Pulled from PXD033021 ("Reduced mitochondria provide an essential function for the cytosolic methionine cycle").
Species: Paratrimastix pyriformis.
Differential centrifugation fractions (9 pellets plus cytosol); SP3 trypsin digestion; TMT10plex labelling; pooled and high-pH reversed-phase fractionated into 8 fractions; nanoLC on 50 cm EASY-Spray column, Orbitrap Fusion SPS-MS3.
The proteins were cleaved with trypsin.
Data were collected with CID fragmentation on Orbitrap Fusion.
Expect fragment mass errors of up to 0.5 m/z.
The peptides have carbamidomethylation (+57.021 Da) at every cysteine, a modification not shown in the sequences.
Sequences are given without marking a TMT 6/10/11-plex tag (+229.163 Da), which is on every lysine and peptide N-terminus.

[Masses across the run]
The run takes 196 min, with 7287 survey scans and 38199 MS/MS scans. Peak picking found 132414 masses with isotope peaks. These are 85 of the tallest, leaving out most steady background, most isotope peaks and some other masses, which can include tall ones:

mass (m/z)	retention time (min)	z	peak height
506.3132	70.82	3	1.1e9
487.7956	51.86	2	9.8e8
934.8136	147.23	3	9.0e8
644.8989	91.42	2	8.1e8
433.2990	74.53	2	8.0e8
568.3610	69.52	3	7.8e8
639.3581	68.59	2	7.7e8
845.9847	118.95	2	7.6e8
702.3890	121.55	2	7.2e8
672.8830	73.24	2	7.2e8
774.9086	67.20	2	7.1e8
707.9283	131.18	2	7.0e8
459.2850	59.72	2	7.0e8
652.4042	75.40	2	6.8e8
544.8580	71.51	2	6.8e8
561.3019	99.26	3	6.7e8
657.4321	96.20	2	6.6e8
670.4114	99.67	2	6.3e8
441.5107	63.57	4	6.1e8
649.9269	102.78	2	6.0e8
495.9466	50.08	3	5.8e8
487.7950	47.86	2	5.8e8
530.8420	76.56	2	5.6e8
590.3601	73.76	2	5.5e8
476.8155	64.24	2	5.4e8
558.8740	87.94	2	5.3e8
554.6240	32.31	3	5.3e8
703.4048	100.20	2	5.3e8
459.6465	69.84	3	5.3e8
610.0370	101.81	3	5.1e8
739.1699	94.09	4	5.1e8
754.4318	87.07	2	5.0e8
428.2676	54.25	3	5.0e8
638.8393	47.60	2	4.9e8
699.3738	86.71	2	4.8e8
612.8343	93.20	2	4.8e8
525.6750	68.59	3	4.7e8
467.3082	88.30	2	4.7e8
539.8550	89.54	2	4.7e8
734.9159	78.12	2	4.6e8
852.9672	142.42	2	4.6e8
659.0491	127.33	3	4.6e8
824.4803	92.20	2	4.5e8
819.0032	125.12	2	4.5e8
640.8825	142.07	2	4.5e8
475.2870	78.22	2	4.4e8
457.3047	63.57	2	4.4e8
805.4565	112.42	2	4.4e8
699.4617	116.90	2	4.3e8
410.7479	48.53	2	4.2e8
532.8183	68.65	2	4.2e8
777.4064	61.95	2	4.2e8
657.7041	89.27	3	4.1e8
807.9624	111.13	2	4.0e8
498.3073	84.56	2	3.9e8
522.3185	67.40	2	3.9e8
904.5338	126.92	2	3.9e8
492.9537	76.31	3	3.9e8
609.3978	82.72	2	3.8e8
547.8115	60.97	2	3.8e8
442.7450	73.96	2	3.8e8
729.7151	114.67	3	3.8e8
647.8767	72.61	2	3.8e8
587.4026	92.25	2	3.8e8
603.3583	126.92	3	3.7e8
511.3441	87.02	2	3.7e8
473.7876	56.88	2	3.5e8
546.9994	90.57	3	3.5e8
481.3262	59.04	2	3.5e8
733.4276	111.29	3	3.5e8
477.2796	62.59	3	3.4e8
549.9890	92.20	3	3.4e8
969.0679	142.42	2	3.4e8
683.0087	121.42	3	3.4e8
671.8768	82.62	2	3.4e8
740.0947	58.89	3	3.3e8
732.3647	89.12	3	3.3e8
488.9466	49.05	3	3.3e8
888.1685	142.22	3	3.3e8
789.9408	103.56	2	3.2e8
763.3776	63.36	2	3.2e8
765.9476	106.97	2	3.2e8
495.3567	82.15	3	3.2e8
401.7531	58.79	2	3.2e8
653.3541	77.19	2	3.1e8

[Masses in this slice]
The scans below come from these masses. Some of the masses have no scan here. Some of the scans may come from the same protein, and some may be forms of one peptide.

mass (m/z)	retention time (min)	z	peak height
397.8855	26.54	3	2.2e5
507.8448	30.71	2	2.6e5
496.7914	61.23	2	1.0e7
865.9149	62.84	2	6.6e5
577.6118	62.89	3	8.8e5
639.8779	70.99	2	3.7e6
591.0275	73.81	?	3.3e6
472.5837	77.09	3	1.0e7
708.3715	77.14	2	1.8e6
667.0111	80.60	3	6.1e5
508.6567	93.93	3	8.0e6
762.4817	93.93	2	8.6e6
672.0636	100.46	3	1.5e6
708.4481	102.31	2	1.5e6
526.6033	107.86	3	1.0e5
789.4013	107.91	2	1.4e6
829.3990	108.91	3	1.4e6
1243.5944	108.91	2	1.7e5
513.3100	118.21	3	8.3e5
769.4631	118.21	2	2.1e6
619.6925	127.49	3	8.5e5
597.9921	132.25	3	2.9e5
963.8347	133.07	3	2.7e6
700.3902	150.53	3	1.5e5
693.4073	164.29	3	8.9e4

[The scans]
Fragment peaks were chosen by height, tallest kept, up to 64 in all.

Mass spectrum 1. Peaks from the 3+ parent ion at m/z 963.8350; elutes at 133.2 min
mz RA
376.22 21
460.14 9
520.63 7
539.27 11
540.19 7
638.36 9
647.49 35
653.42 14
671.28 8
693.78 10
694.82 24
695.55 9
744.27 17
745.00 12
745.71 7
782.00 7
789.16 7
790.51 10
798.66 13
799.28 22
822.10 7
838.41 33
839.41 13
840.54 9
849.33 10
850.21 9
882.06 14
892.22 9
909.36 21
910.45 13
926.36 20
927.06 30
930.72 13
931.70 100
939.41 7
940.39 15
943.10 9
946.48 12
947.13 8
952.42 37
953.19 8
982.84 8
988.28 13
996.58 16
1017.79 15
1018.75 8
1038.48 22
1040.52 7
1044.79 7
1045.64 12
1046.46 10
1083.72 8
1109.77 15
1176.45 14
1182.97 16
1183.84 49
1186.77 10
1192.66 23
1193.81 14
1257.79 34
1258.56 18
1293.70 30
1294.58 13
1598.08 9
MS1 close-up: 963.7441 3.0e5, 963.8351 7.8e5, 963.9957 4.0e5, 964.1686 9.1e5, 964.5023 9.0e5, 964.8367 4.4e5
Putative peptide: VMPFSTATQTPLSNFEAGQNYK - very strong
From: isoleucine--tRNA ligase (PAPYR_809, A0ABQ8UWE3)
Fragment annotation:
ion	m/z
y1 +K	376.22
y2 +Y	539.27
y3 +N	653.42
y5 +GQ	838.41
y6 +A	909.36
y7 +E	1038.48
y10^2 +SNF	693.78
y12^2 +PL	799.28
y13^2 +T	849.33
b2 +VM	460.14
b9	1192.66
b10 +T	1293.70
b10^2	647.49
b15^2	926.36
b20^2	1176.45
b21^2 +Y	1257.79
y5+i	839.41
y6+i	910.45
b9+i	1193.81
b10+i	1294.58

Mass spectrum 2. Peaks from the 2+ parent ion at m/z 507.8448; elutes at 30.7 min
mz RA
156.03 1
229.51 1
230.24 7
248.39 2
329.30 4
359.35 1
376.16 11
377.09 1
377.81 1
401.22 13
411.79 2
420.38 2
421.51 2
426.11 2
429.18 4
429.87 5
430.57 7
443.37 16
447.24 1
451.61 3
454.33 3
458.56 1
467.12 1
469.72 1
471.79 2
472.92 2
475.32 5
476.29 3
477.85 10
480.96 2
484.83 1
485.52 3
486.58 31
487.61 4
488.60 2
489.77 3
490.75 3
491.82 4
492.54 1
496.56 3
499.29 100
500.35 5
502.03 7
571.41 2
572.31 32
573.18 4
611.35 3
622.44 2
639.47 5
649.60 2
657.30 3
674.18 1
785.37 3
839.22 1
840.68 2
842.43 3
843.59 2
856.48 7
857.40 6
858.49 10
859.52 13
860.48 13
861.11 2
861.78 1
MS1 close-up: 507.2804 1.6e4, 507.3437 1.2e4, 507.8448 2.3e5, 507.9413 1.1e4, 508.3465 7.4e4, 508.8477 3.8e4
Putative peptide: unassigned

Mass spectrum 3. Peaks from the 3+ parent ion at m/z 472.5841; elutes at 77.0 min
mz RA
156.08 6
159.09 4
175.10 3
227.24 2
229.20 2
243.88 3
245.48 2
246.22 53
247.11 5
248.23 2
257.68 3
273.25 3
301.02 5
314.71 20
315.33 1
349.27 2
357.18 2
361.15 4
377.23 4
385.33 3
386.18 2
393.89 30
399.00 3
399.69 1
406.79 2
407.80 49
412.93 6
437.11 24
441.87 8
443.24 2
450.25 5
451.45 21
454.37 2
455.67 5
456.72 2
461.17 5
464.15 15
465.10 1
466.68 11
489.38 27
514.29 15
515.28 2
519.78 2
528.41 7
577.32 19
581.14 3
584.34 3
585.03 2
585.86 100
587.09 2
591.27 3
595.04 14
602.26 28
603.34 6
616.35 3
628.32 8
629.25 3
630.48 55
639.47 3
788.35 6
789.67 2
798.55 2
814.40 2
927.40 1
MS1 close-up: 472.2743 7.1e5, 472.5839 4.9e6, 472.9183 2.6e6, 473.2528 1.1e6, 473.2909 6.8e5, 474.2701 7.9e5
Putative peptide: FHNWLQDAR - very strong
From: isoleucine--tRNA ligase (PAPYR_809, A0ABQ8UWE3)
Fragment annotation:
ion	m/z
y1 +R	175.10
y2 +A	246.22
y3 +D	361.15
y4 +Q	489.38
y5 +L	602.26
y6 +W	788.35
b1 +F	377.23
b2 +H	514.29
b2^2	257.68
b3 +N	628.32
b3^2	314.71
b4 +W	814.40
b4^2	407.80
b5^2 +L	464.15
b6^2 +Q	528.41
b7^2 +D	585.86
y2-NH3	229.20
precursor-H2O^3	466.68
imm(W)	159.09
b2+i	515.28
y5+i	603.34
b3+i	629.25

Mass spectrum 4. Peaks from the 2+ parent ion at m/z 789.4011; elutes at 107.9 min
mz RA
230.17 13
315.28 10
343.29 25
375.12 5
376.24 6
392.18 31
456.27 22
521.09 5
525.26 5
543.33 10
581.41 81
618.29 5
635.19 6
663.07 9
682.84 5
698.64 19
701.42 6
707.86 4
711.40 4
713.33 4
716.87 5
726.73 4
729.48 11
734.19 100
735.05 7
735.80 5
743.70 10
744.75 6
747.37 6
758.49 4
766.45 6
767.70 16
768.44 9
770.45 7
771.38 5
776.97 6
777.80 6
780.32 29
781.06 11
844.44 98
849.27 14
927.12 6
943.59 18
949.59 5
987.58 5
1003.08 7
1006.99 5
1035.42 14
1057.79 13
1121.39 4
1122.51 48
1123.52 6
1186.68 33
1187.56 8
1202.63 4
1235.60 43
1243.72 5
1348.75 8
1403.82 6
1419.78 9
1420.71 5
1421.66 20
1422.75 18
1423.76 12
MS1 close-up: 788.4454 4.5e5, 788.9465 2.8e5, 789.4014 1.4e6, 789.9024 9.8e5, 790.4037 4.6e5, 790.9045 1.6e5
Putative peptide: LLSWDVNEGCR - very strong
From: 66 kDa stress protein (PAPYR_7078, A0ABQ8UDW7)
Fragment annotation:
ion	m/z
y3 +GCR	392.18
y4 +E	521.09
y5 +N	635.19
y6 +V	734.19
y7 +D	849.27
y8 +W	1035.42
y9 +S	1122.51
y10 +L	1235.60
b1 +L	343.29
b2 +L	456.27
b3 +S	543.33
b4 +W	729.48
b5 +D	844.44
b6 +V	943.59
b7 +N	1057.79
b8 +E	1186.68
b9 +G	1243.72
b10 +C	1403.82
y3-NH3	375.12
b3-H2O	525.26
b4-H2O	711.40
a1	315.28
a4	701.42
precursor-H2O^2	780.32
y6+i	735.05
y9+i	1123.52
b8+i	1187.56

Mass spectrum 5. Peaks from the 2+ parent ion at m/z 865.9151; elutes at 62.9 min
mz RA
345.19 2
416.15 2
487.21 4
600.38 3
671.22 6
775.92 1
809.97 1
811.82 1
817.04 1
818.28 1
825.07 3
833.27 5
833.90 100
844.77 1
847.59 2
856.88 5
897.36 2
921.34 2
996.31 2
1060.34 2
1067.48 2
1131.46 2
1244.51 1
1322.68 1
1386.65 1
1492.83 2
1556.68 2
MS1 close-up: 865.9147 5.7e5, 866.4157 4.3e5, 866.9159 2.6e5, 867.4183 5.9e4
Putative peptide: DAALAYSSTNAM[+15.9949]DR - very strong
From: isoleucine--tRNA ligase (PAPYR_809, A0ABQ8UWE3)
Fragment annotation:
ion	m/z
y9	1060.34
y10 +A	1131.46
b1 +D	345.19
b2 +A	416.15
b3 +A	487.21
b4 +L	600.38
b5 +A	671.22
b7 +YS	921.34
b13	1556.68
precursor-H2O^2	856.88

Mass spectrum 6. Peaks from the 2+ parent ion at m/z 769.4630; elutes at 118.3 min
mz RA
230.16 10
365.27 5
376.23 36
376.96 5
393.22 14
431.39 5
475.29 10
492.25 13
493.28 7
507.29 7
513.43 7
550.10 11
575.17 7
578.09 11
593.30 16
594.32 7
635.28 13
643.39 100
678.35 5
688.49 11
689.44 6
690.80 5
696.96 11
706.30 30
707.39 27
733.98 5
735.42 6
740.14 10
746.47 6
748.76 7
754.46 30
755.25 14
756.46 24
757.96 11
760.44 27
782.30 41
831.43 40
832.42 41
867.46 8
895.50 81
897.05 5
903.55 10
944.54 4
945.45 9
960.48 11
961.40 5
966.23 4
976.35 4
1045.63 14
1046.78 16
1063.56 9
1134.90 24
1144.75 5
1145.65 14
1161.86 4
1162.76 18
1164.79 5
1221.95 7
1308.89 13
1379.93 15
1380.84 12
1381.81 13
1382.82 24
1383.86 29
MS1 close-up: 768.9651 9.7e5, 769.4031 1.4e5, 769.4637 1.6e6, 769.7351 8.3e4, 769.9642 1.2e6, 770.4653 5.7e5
Putative peptide: SGGFGFLPAVK - very strong
From: RNA-splicing ligase RtcB homolog (PAPYR_5177, A0ABQ8UI47)
Fragment annotation:
ion	m/z
y1 +K	376.23
y2 +V	475.29
y4 +PA	643.39
y5 +L	756.46
y6 +F	903.55
y7 +G	960.48
y9 +GF	1164.79
b3 +SGG	431.39
b5 +FG	635.28
b6 +F	782.30
b7 +L	895.50
b9 +PA	1063.56
a7	867.46
precursor-H2O^2	760.44
y7+i	961.40

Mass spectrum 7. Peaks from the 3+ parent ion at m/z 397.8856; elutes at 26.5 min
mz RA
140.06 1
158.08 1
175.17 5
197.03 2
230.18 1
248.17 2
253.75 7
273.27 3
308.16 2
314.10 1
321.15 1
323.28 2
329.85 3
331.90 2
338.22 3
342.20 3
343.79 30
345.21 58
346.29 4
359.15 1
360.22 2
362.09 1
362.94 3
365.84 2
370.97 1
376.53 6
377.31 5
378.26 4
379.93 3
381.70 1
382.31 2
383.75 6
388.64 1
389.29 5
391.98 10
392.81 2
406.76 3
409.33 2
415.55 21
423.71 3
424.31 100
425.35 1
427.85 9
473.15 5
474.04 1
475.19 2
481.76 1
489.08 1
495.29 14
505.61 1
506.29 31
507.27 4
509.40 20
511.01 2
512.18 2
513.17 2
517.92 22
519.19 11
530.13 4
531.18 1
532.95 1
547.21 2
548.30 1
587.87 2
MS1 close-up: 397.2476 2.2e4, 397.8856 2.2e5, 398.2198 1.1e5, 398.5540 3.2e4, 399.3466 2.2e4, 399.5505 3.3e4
Putative peptide: DQGRPAYR - very strong
From: Serine/arginine repetitive matrix protein 1 (PAPYR_3492, A0ABQ8UNQ5)
Fragment annotation:
ion	m/z
y1 +R	175.17
y2 +Y	338.22
y4 +PA	506.29
y4^2	253.75
y6^2 +GR	360.22
y7^2 +Q	424.31
b1 +D	345.21
b4^2 +QGR	343.79
b6^2 +PA	427.85
b7^2 +Y	509.40
y4+i	507.27

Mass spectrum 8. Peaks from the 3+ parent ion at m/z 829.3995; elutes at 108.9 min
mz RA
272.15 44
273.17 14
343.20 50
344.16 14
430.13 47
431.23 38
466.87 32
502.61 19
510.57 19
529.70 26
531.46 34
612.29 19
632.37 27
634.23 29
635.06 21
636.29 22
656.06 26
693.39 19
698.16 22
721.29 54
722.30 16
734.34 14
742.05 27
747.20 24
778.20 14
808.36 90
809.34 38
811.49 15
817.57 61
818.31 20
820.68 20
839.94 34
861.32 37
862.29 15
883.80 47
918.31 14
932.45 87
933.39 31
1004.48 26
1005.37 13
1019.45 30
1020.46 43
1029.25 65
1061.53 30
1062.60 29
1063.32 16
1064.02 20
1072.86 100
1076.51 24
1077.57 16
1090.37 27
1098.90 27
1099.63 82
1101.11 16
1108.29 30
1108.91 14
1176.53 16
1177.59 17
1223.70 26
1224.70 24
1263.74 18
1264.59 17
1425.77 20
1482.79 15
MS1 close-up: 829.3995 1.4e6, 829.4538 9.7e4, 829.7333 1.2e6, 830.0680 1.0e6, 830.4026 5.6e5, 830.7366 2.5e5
Putative peptide: GFSDGPAASGFSDGPVSSGFSAPR - very strong
From: Serine/arginine repetitive matrix protein 1 (PAPYR_3492, A0ABQ8UNQ5)
Fragment annotation:
ion	m/z
y2 +PR	272.15
y3 +A	343.20
y4 +S	430.13
y6 +GF	634.23
y7 +S	721.29
y8 +S	808.36
y10 +PV	1004.48
y11 +G	1061.53
y11^2	531.46
y12 +D	1176.53
y13^2 +S	632.37
y15^2 +GF	734.34
y16^2 +S	778.20
b4	636.29
b5 +G	693.39
b7 +PA	861.32
b8 +A	932.45
b8^2	466.87
b9 +S	1019.45
b10 +G	1076.51
b11 +F	1223.70
b12^2 +S	656.06
b14^2 +DG	742.05
b16^2 +PV	839.94
b17^2 +S	883.80
b20^2 +SGF	1029.25
b21^2 +S	1072.86
b22^2 +A	1108.29
y7+i	722.30
y8+i	809.34
b7+i	862.29
b8+i	933.39
y10+i	1005.37
b10+i	1077.57
b11+i	1224.70

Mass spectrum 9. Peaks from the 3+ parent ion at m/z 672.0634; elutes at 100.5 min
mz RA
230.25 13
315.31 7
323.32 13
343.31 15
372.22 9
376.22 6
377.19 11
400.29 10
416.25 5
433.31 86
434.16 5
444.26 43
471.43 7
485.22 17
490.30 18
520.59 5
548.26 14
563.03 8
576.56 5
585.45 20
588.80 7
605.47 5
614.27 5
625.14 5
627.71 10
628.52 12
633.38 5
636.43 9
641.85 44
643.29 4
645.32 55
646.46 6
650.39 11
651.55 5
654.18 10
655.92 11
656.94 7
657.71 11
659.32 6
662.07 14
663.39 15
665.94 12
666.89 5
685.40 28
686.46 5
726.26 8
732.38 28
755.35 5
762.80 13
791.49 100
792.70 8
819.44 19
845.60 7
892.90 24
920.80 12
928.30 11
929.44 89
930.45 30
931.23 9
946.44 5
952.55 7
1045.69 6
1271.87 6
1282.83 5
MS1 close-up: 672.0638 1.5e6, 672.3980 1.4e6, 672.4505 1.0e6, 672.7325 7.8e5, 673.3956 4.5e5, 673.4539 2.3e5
Putative peptide: FLPRPEVTISPDGK - very strong
From: F-box domain-containing protein (PAPYR_10312, A0ABQ8UC04)
Fragment annotation:
ion	m/z
y1 +K	376.22
y2 +G	433.31
y3 +D	548.26
y4 +P	645.32
y4^2	323.32
y5 +S	732.38
y6 +I	845.60
y7 +T	946.44
y8 +V	1045.69
y10^2 +PE	636.43
y12^2 +PR	762.80
y13^2 +L	819.44
b1 +F	377.19
b2 +L	490.30
b4^2 +PR	372.22
b6^2 +PE	485.22
b8^2 +VT	585.45
b9 +I	1282.83
b9^2	641.85
b10^2 +S	685.40
b12^2 +PD	791.49
y2-NH3	416.25
b6-NH3	952.55
y2+i	434.16
y4+i	646.46

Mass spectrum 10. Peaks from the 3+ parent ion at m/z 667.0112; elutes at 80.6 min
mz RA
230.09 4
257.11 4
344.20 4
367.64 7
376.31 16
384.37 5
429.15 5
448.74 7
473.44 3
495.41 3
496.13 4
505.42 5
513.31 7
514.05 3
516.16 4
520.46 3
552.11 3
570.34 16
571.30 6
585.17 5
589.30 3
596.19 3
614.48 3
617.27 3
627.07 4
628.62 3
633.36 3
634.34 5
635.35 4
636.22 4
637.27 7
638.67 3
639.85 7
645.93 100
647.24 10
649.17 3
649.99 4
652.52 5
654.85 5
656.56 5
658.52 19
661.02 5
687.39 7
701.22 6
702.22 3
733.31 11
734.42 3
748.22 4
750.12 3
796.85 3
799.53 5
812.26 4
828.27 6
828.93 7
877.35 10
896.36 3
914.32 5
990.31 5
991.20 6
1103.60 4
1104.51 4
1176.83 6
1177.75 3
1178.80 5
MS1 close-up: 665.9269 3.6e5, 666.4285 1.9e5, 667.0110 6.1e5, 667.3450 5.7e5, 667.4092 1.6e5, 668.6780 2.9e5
Putative peptide: NPM[+15.9949]ICELYYGHK - very strong
From: 66 kDa stress protein (PAPYR_7078, A0ABQ8UDW7)
Fragment annotation:
ion	m/z
y1 +K	376.31
y2 +H	513.31
y3 +G	570.34
y4 +Y	733.31
y5 +Y	896.36
y6^2 +L	505.42
y8^2 +CE	649.99
b1 +N	344.20
b4 +PM[+15.9949]I	701.22
b6 +CE	990.31
b7 +L	1103.60
b4+i	702.22
y4+i	734.42

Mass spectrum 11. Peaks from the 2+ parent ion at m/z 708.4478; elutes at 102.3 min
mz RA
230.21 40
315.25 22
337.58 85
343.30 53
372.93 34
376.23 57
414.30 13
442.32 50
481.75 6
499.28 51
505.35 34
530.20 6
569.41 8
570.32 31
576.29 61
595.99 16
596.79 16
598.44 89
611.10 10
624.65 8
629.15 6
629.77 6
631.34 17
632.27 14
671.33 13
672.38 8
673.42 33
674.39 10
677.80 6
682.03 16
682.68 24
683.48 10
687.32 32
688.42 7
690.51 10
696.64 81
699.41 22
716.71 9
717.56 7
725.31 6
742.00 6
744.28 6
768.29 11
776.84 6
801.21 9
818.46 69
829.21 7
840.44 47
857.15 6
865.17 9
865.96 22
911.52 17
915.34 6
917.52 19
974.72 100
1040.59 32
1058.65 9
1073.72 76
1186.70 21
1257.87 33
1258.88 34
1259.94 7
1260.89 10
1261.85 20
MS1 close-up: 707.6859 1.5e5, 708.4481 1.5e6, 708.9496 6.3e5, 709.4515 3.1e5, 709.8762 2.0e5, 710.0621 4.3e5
Putative peptide: LVGVIEAEK - very strong
From: Uncharacterized protein (PAPYR_7294, A0ABQ8UDC2)
Fragment annotation:
ion	m/z
y1 +K	376.23
y2 +E	505.35
y3 +A	576.29
y5 +IE	818.46
y6 +V	917.52
y7 +G	974.72
y8 +V	1073.72
b1 +L	343.30
b2 +V	442.32
b3 +G	499.28
b4 +V	598.44
b6 +IE	840.44
b7 +A	911.52
b8 +E	1040.59
a1	315.25
a2	414.30
precursor-H2O^2	699.41

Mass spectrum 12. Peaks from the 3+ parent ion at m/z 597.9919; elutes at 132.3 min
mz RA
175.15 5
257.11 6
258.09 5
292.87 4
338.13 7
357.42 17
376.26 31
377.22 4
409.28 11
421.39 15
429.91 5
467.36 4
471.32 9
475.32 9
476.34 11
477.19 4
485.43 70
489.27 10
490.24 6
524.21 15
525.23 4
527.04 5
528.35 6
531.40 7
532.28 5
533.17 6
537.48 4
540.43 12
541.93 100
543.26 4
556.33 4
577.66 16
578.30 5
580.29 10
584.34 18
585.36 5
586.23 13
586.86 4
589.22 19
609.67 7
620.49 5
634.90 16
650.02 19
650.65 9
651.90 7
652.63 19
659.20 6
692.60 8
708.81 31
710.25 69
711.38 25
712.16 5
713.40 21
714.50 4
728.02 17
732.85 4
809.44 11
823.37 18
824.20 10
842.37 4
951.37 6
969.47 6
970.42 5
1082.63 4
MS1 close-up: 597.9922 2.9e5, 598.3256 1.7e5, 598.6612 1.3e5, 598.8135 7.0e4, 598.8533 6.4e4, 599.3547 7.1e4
Putative peptide: VAALEQQIWDAYR - very strong
From: HTH La-type RNA-binding domain-containing protein (PAPYR_7449, A0ABQ8UK57)
Fragment annotation:
ion	m/z
y1 +R	175.15
y2 +Y	338.13
y3 +A	409.28
y4 +D	524.21
y5 +W	710.25
y6 +I	823.37
y7 +Q	951.37
y8^2 +Q	540.43
b3 +VAA	471.32
b4 +L	584.34
b5 +E	713.40
b5^2	357.42
b6^2 +Q	421.39
b7 +Q	969.47
b7^2	485.43
b8 +I	1082.63
b8^2	541.93
b9^2 +W	634.90
b11^2 +DA	728.02
b12^2 +Y	809.44
a4	556.33
y7^2 or b7-H2O^2	476.34
y4+i	525.23
b4+i	585.36
y5+i	711.38
b5+i	714.50
y6+i	824.20

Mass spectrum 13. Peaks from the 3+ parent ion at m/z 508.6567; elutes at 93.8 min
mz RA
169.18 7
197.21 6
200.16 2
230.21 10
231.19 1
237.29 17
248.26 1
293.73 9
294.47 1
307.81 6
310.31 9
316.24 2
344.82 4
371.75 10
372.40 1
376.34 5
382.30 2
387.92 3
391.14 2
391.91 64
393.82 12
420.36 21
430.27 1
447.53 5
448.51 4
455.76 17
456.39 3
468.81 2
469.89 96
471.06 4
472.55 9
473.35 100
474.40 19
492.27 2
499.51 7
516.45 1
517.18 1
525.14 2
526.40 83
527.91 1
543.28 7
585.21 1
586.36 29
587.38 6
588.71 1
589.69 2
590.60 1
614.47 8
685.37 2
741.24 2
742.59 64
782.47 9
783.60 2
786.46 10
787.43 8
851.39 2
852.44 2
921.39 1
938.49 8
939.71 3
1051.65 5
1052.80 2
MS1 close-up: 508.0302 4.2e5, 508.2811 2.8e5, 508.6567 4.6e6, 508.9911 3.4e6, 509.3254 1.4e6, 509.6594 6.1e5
Putative peptide: EALAQPVLPK - very strong
From: isoleucine--tRNA ligase (PAPYR_809, A0ABQ8UWE3)
Fragment annotation:
ion	m/z
y1 +K	376.34
y2 +P	473.35
y2^2	237.29
y3 +L	586.36
y3^2	293.73
y4 +V	685.37
y5 +P	782.47
y5^2	391.91
y6^2 +Q	455.76
b3 +EAL	543.28
b4 +A	614.47
b5^2 +Q	371.75
b6^2 +P	420.36
b7 +V	938.49
b7^2	469.89
b8 +L	1051.65
b8^2	526.40
y2+i	474.40
y3+i	587.38
y5+i	783.60
b8+i	1052.80

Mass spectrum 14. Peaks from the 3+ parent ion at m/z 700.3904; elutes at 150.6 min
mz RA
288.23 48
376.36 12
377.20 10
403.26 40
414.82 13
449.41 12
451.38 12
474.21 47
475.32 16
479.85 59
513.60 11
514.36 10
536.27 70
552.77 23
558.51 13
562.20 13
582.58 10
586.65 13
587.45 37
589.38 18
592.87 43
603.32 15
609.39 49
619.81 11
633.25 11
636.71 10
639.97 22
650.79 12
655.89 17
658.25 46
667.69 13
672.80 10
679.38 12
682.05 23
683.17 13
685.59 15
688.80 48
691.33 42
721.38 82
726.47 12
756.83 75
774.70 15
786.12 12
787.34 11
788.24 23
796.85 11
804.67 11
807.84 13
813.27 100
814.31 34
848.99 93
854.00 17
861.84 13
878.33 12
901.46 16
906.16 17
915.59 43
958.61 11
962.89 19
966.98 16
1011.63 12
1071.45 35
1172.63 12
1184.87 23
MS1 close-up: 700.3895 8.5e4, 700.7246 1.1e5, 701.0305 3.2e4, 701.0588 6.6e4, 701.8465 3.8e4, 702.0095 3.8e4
Putative peptide: ATEEQLGLLQEAIADIR - very strong
From: Uncharacterized protein (PAPYR_3097, A0ABQ8UMT2)
Fragment annotation:
ion	m/z
y2 +IR	288.23
y3 +D	403.26
y4 +A	474.21
y5 +I	587.45
y6 +A	658.25
y8 +QE	915.59
b5	788.24
b6 +L	901.46
b7 +G	958.61
b8 +L	1071.45
b8^2	536.27
b9 +L	1184.87
b9^2	592.87
b11^2 +QE	721.38
b12^2 +A	756.83
b13^2 +I	813.27
b14^2 +A	848.99
b13-H2O^2	804.67
y4+i	475.32

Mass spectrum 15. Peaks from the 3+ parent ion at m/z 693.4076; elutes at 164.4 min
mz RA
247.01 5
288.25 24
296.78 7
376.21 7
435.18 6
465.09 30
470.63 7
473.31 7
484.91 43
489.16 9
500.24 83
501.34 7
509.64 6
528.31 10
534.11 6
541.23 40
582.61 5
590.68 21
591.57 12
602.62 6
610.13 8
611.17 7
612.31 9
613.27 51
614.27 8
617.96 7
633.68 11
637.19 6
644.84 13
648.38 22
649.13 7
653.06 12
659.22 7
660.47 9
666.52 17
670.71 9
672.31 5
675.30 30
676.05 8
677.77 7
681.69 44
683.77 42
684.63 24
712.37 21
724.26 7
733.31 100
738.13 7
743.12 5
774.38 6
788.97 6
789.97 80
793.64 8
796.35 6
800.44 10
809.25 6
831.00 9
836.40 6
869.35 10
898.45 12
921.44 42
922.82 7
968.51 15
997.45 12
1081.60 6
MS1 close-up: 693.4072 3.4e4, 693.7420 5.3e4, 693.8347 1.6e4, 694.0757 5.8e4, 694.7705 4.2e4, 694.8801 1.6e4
Putative peptide: VLDPTNVIVDAVIPDIR - very strong
From: Anaphase-promoting complex subunit ApcB (PAPYR_5304, A0ABQ8UM64)
Fragment annotation:
ion	m/z
y2 +IR	288.25
y4 +PD	500.24
y5 +I	613.27
y6 +V	712.37
y8 +DA	898.45
y9 +V	997.45
b6	869.35
b7 +V	968.51
b7^2	484.91
b8 +I	1081.60
b8^2	541.23
b9^2 +V	590.68
b10^2 +D	648.38
b11^2 +A	683.77
b12^2 +V	733.31
b13^2 +I	789.97
y4+i	501.34
y5+i	614.27

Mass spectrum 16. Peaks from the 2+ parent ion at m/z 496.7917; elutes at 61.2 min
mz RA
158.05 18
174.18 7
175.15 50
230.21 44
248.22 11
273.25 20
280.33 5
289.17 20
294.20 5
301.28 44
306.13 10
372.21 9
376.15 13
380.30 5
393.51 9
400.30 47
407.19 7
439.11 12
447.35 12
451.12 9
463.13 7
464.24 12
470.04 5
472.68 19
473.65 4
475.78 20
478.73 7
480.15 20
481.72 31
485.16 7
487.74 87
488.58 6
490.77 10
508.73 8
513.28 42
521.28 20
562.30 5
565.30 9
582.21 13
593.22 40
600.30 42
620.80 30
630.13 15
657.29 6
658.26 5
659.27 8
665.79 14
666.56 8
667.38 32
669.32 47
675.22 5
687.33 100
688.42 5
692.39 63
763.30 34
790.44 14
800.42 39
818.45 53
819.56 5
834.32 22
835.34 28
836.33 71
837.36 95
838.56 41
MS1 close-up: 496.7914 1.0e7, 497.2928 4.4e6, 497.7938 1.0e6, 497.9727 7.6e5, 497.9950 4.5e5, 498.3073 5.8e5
Putative peptide: AVLSSMR - very strong
From: isoleucine--tRNA ligase (PAPYR_809, A0ABQ8UWE3)
Fragment annotation:
ion	m/z
y1 +R	175.15
y2 +M	306.13
y4 +SS	480.15
y5 +L	593.22
y6 +V	692.39
b1 +A	301.28
b2 +V	400.30
b3 +L	513.28
b4 +S	600.30
b5 +S	687.33
b6 +M	818.45
y1-NH3	158.05
y2-NH3	289.17
y3-NH3	376.15
y4-NH3	463.13
y6-NH3	675.22
b6-H2O	800.42
a1	273.25
a2	372.21
a3	485.16
precursor-H2O^2	487.74
b5+i	688.42
b6+i	819.56

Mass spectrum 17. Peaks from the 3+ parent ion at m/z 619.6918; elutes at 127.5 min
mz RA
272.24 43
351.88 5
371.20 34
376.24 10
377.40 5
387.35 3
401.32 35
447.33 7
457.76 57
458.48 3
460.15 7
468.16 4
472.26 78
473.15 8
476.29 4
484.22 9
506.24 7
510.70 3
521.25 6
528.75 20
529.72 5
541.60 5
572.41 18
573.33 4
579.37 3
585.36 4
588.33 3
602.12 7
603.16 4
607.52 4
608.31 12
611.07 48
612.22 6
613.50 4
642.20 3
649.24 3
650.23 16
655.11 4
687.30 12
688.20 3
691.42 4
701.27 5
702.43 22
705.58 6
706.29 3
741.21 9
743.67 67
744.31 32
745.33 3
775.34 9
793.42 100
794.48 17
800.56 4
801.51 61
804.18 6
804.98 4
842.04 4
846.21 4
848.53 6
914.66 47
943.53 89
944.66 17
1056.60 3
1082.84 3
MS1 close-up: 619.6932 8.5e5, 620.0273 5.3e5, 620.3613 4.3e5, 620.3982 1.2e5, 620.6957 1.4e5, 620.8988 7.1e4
Putative peptide: MGAVGGVLPAYQLVPR - very strong
From: Uncharacterized protein (PAPYR_7294, A0ABQ8UDC2)
Fragment annotation:
ion	m/z
y2 +PR	272.24
y3 +V	371.20
y4 +L	484.22
y6 +YQ	775.34
y8 +PA	943.53
y8^2	472.26
y9 +L	1056.60
y9^2	528.75
b4	588.33
b6 +GG	702.43
b7 +V	801.51
b8 +L	914.66
b8^2	457.76
b10 +PA	1082.84
b12^2 +YQ	687.30
b13^2 +L	743.67
b14^2 +V	793.42
b15^2 +P	842.04
y8+i	944.66

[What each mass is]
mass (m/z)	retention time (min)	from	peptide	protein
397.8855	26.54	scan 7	DQGRPAYR	Serine/arginine repetitive matrix protein 1 (A0ABQ8UNQ5)
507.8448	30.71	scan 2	not assigned	-
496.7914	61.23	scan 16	AVLSSMR	isoleucine--tRNA ligase (A0ABQ8UWE3)
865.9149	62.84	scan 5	DAALAYSSTNAM[+15.9949]DR	isoleucine--tRNA ligase (A0ABQ8UWE3)
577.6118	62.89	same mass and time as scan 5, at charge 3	DAALAYSSTNAM[+15.9949]DR	isoleucine--tRNA ligase (A0ABQ8UWE3)
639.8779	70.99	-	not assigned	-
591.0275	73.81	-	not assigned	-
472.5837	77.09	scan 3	FHNWLQDAR	isoleucine--tRNA ligase (A0ABQ8UWE3)
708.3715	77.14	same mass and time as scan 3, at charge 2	FHNWLQDAR	isoleucine--tRNA ligase (A0ABQ8UWE3)
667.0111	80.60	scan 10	NPM[+15.9949]ICELYYGHK	66 kDa stress protein (A0ABQ8UDW7)
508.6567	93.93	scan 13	EALAQPVLPK	isoleucine--tRNA ligase (A0ABQ8UWE3)
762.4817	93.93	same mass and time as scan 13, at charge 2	EALAQPVLPK	isoleucine--tRNA ligase (A0ABQ8UWE3)
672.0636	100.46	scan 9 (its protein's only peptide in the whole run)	FLPRPEVTISPDGK	F-box domain-containing protein (A0ABQ8UC04) (rests on one peptide)
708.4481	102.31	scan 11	LVGVIEAEK	Uncharacterized protein (A0ABQ8UDC2)
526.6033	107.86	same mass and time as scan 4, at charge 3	LLSWDVNEGCR	66 kDa stress protein (A0ABQ8UDW7)
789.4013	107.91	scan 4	LLSWDVNEGCR	66 kDa stress protein (A0ABQ8UDW7)
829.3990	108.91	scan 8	GFSDGPAASGFSDGPVSSGFSAPR	Serine/arginine repetitive matrix protein 1 (A0ABQ8UNQ5)
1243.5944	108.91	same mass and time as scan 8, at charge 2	GFSDGPAASGFSDGPVSSGFSAPR	Serine/arginine repetitive matrix protein 1 (A0ABQ8UNQ5)
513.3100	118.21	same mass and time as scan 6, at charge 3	SGGFGFLPAVK	RNA-splicing ligase RtcB homolog (A0ABQ8UI47)
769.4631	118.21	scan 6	SGGFGFLPAVK	RNA-splicing ligase RtcB homolog (A0ABQ8UI47)
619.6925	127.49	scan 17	MGAVGGVLPAYQLVPR	Uncharacterized protein (A0ABQ8UDC2)
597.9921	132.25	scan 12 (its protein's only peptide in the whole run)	VAALEQQIWDAYR	HTH La-type RNA-binding domain-containing protein (A0ABQ8UK57) (rests on one peptide)
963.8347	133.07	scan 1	VMPFSTATQTPLSNFEAGQNYK	isoleucine--tRNA ligase (A0ABQ8UWE3)
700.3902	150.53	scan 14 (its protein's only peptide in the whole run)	ATEEQLGLLQEAIADIR	Uncharacterized protein (A0ABQ8UMT2) (rests on one peptide)
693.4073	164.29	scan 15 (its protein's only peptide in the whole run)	VLDPTNVIVDAVIPDIR	Anaphase-promoting complex subunit ApcB (A0ABQ8UM64) (rests on one peptide)

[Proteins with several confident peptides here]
- Scans 1, 3, 5, 13 and 16: 5 peptides of isoleucine--tRNA ligase (PAPYR_809, A0ABQ8UWE3). These scans cover residues 181-202, 446-454, 682-695, 994-1003 and 1046-1052 of its 1092 residues.
- Scans 4 and 10: 2 peptides of 66 kDa stress protein (PAPYR_7078, A0ABQ8UDW7). These scans cover residues 46-57 and 346-356 of its 651 residues.
- Scans 7 and 8: 2 peptides of Serine/arginine repetitive matrix protein 1 (PAPYR_3492, A0ABQ8UNQ5). These scans cover residues 178-201 and 222-229 of its 393 residues.
- Scans 11 and 17: 2 peptides of Uncharacterized protein (PAPYR_7294, A0ABQ8UDC2). These scans cover residues 501-516 and 840-848 of its 888 residues.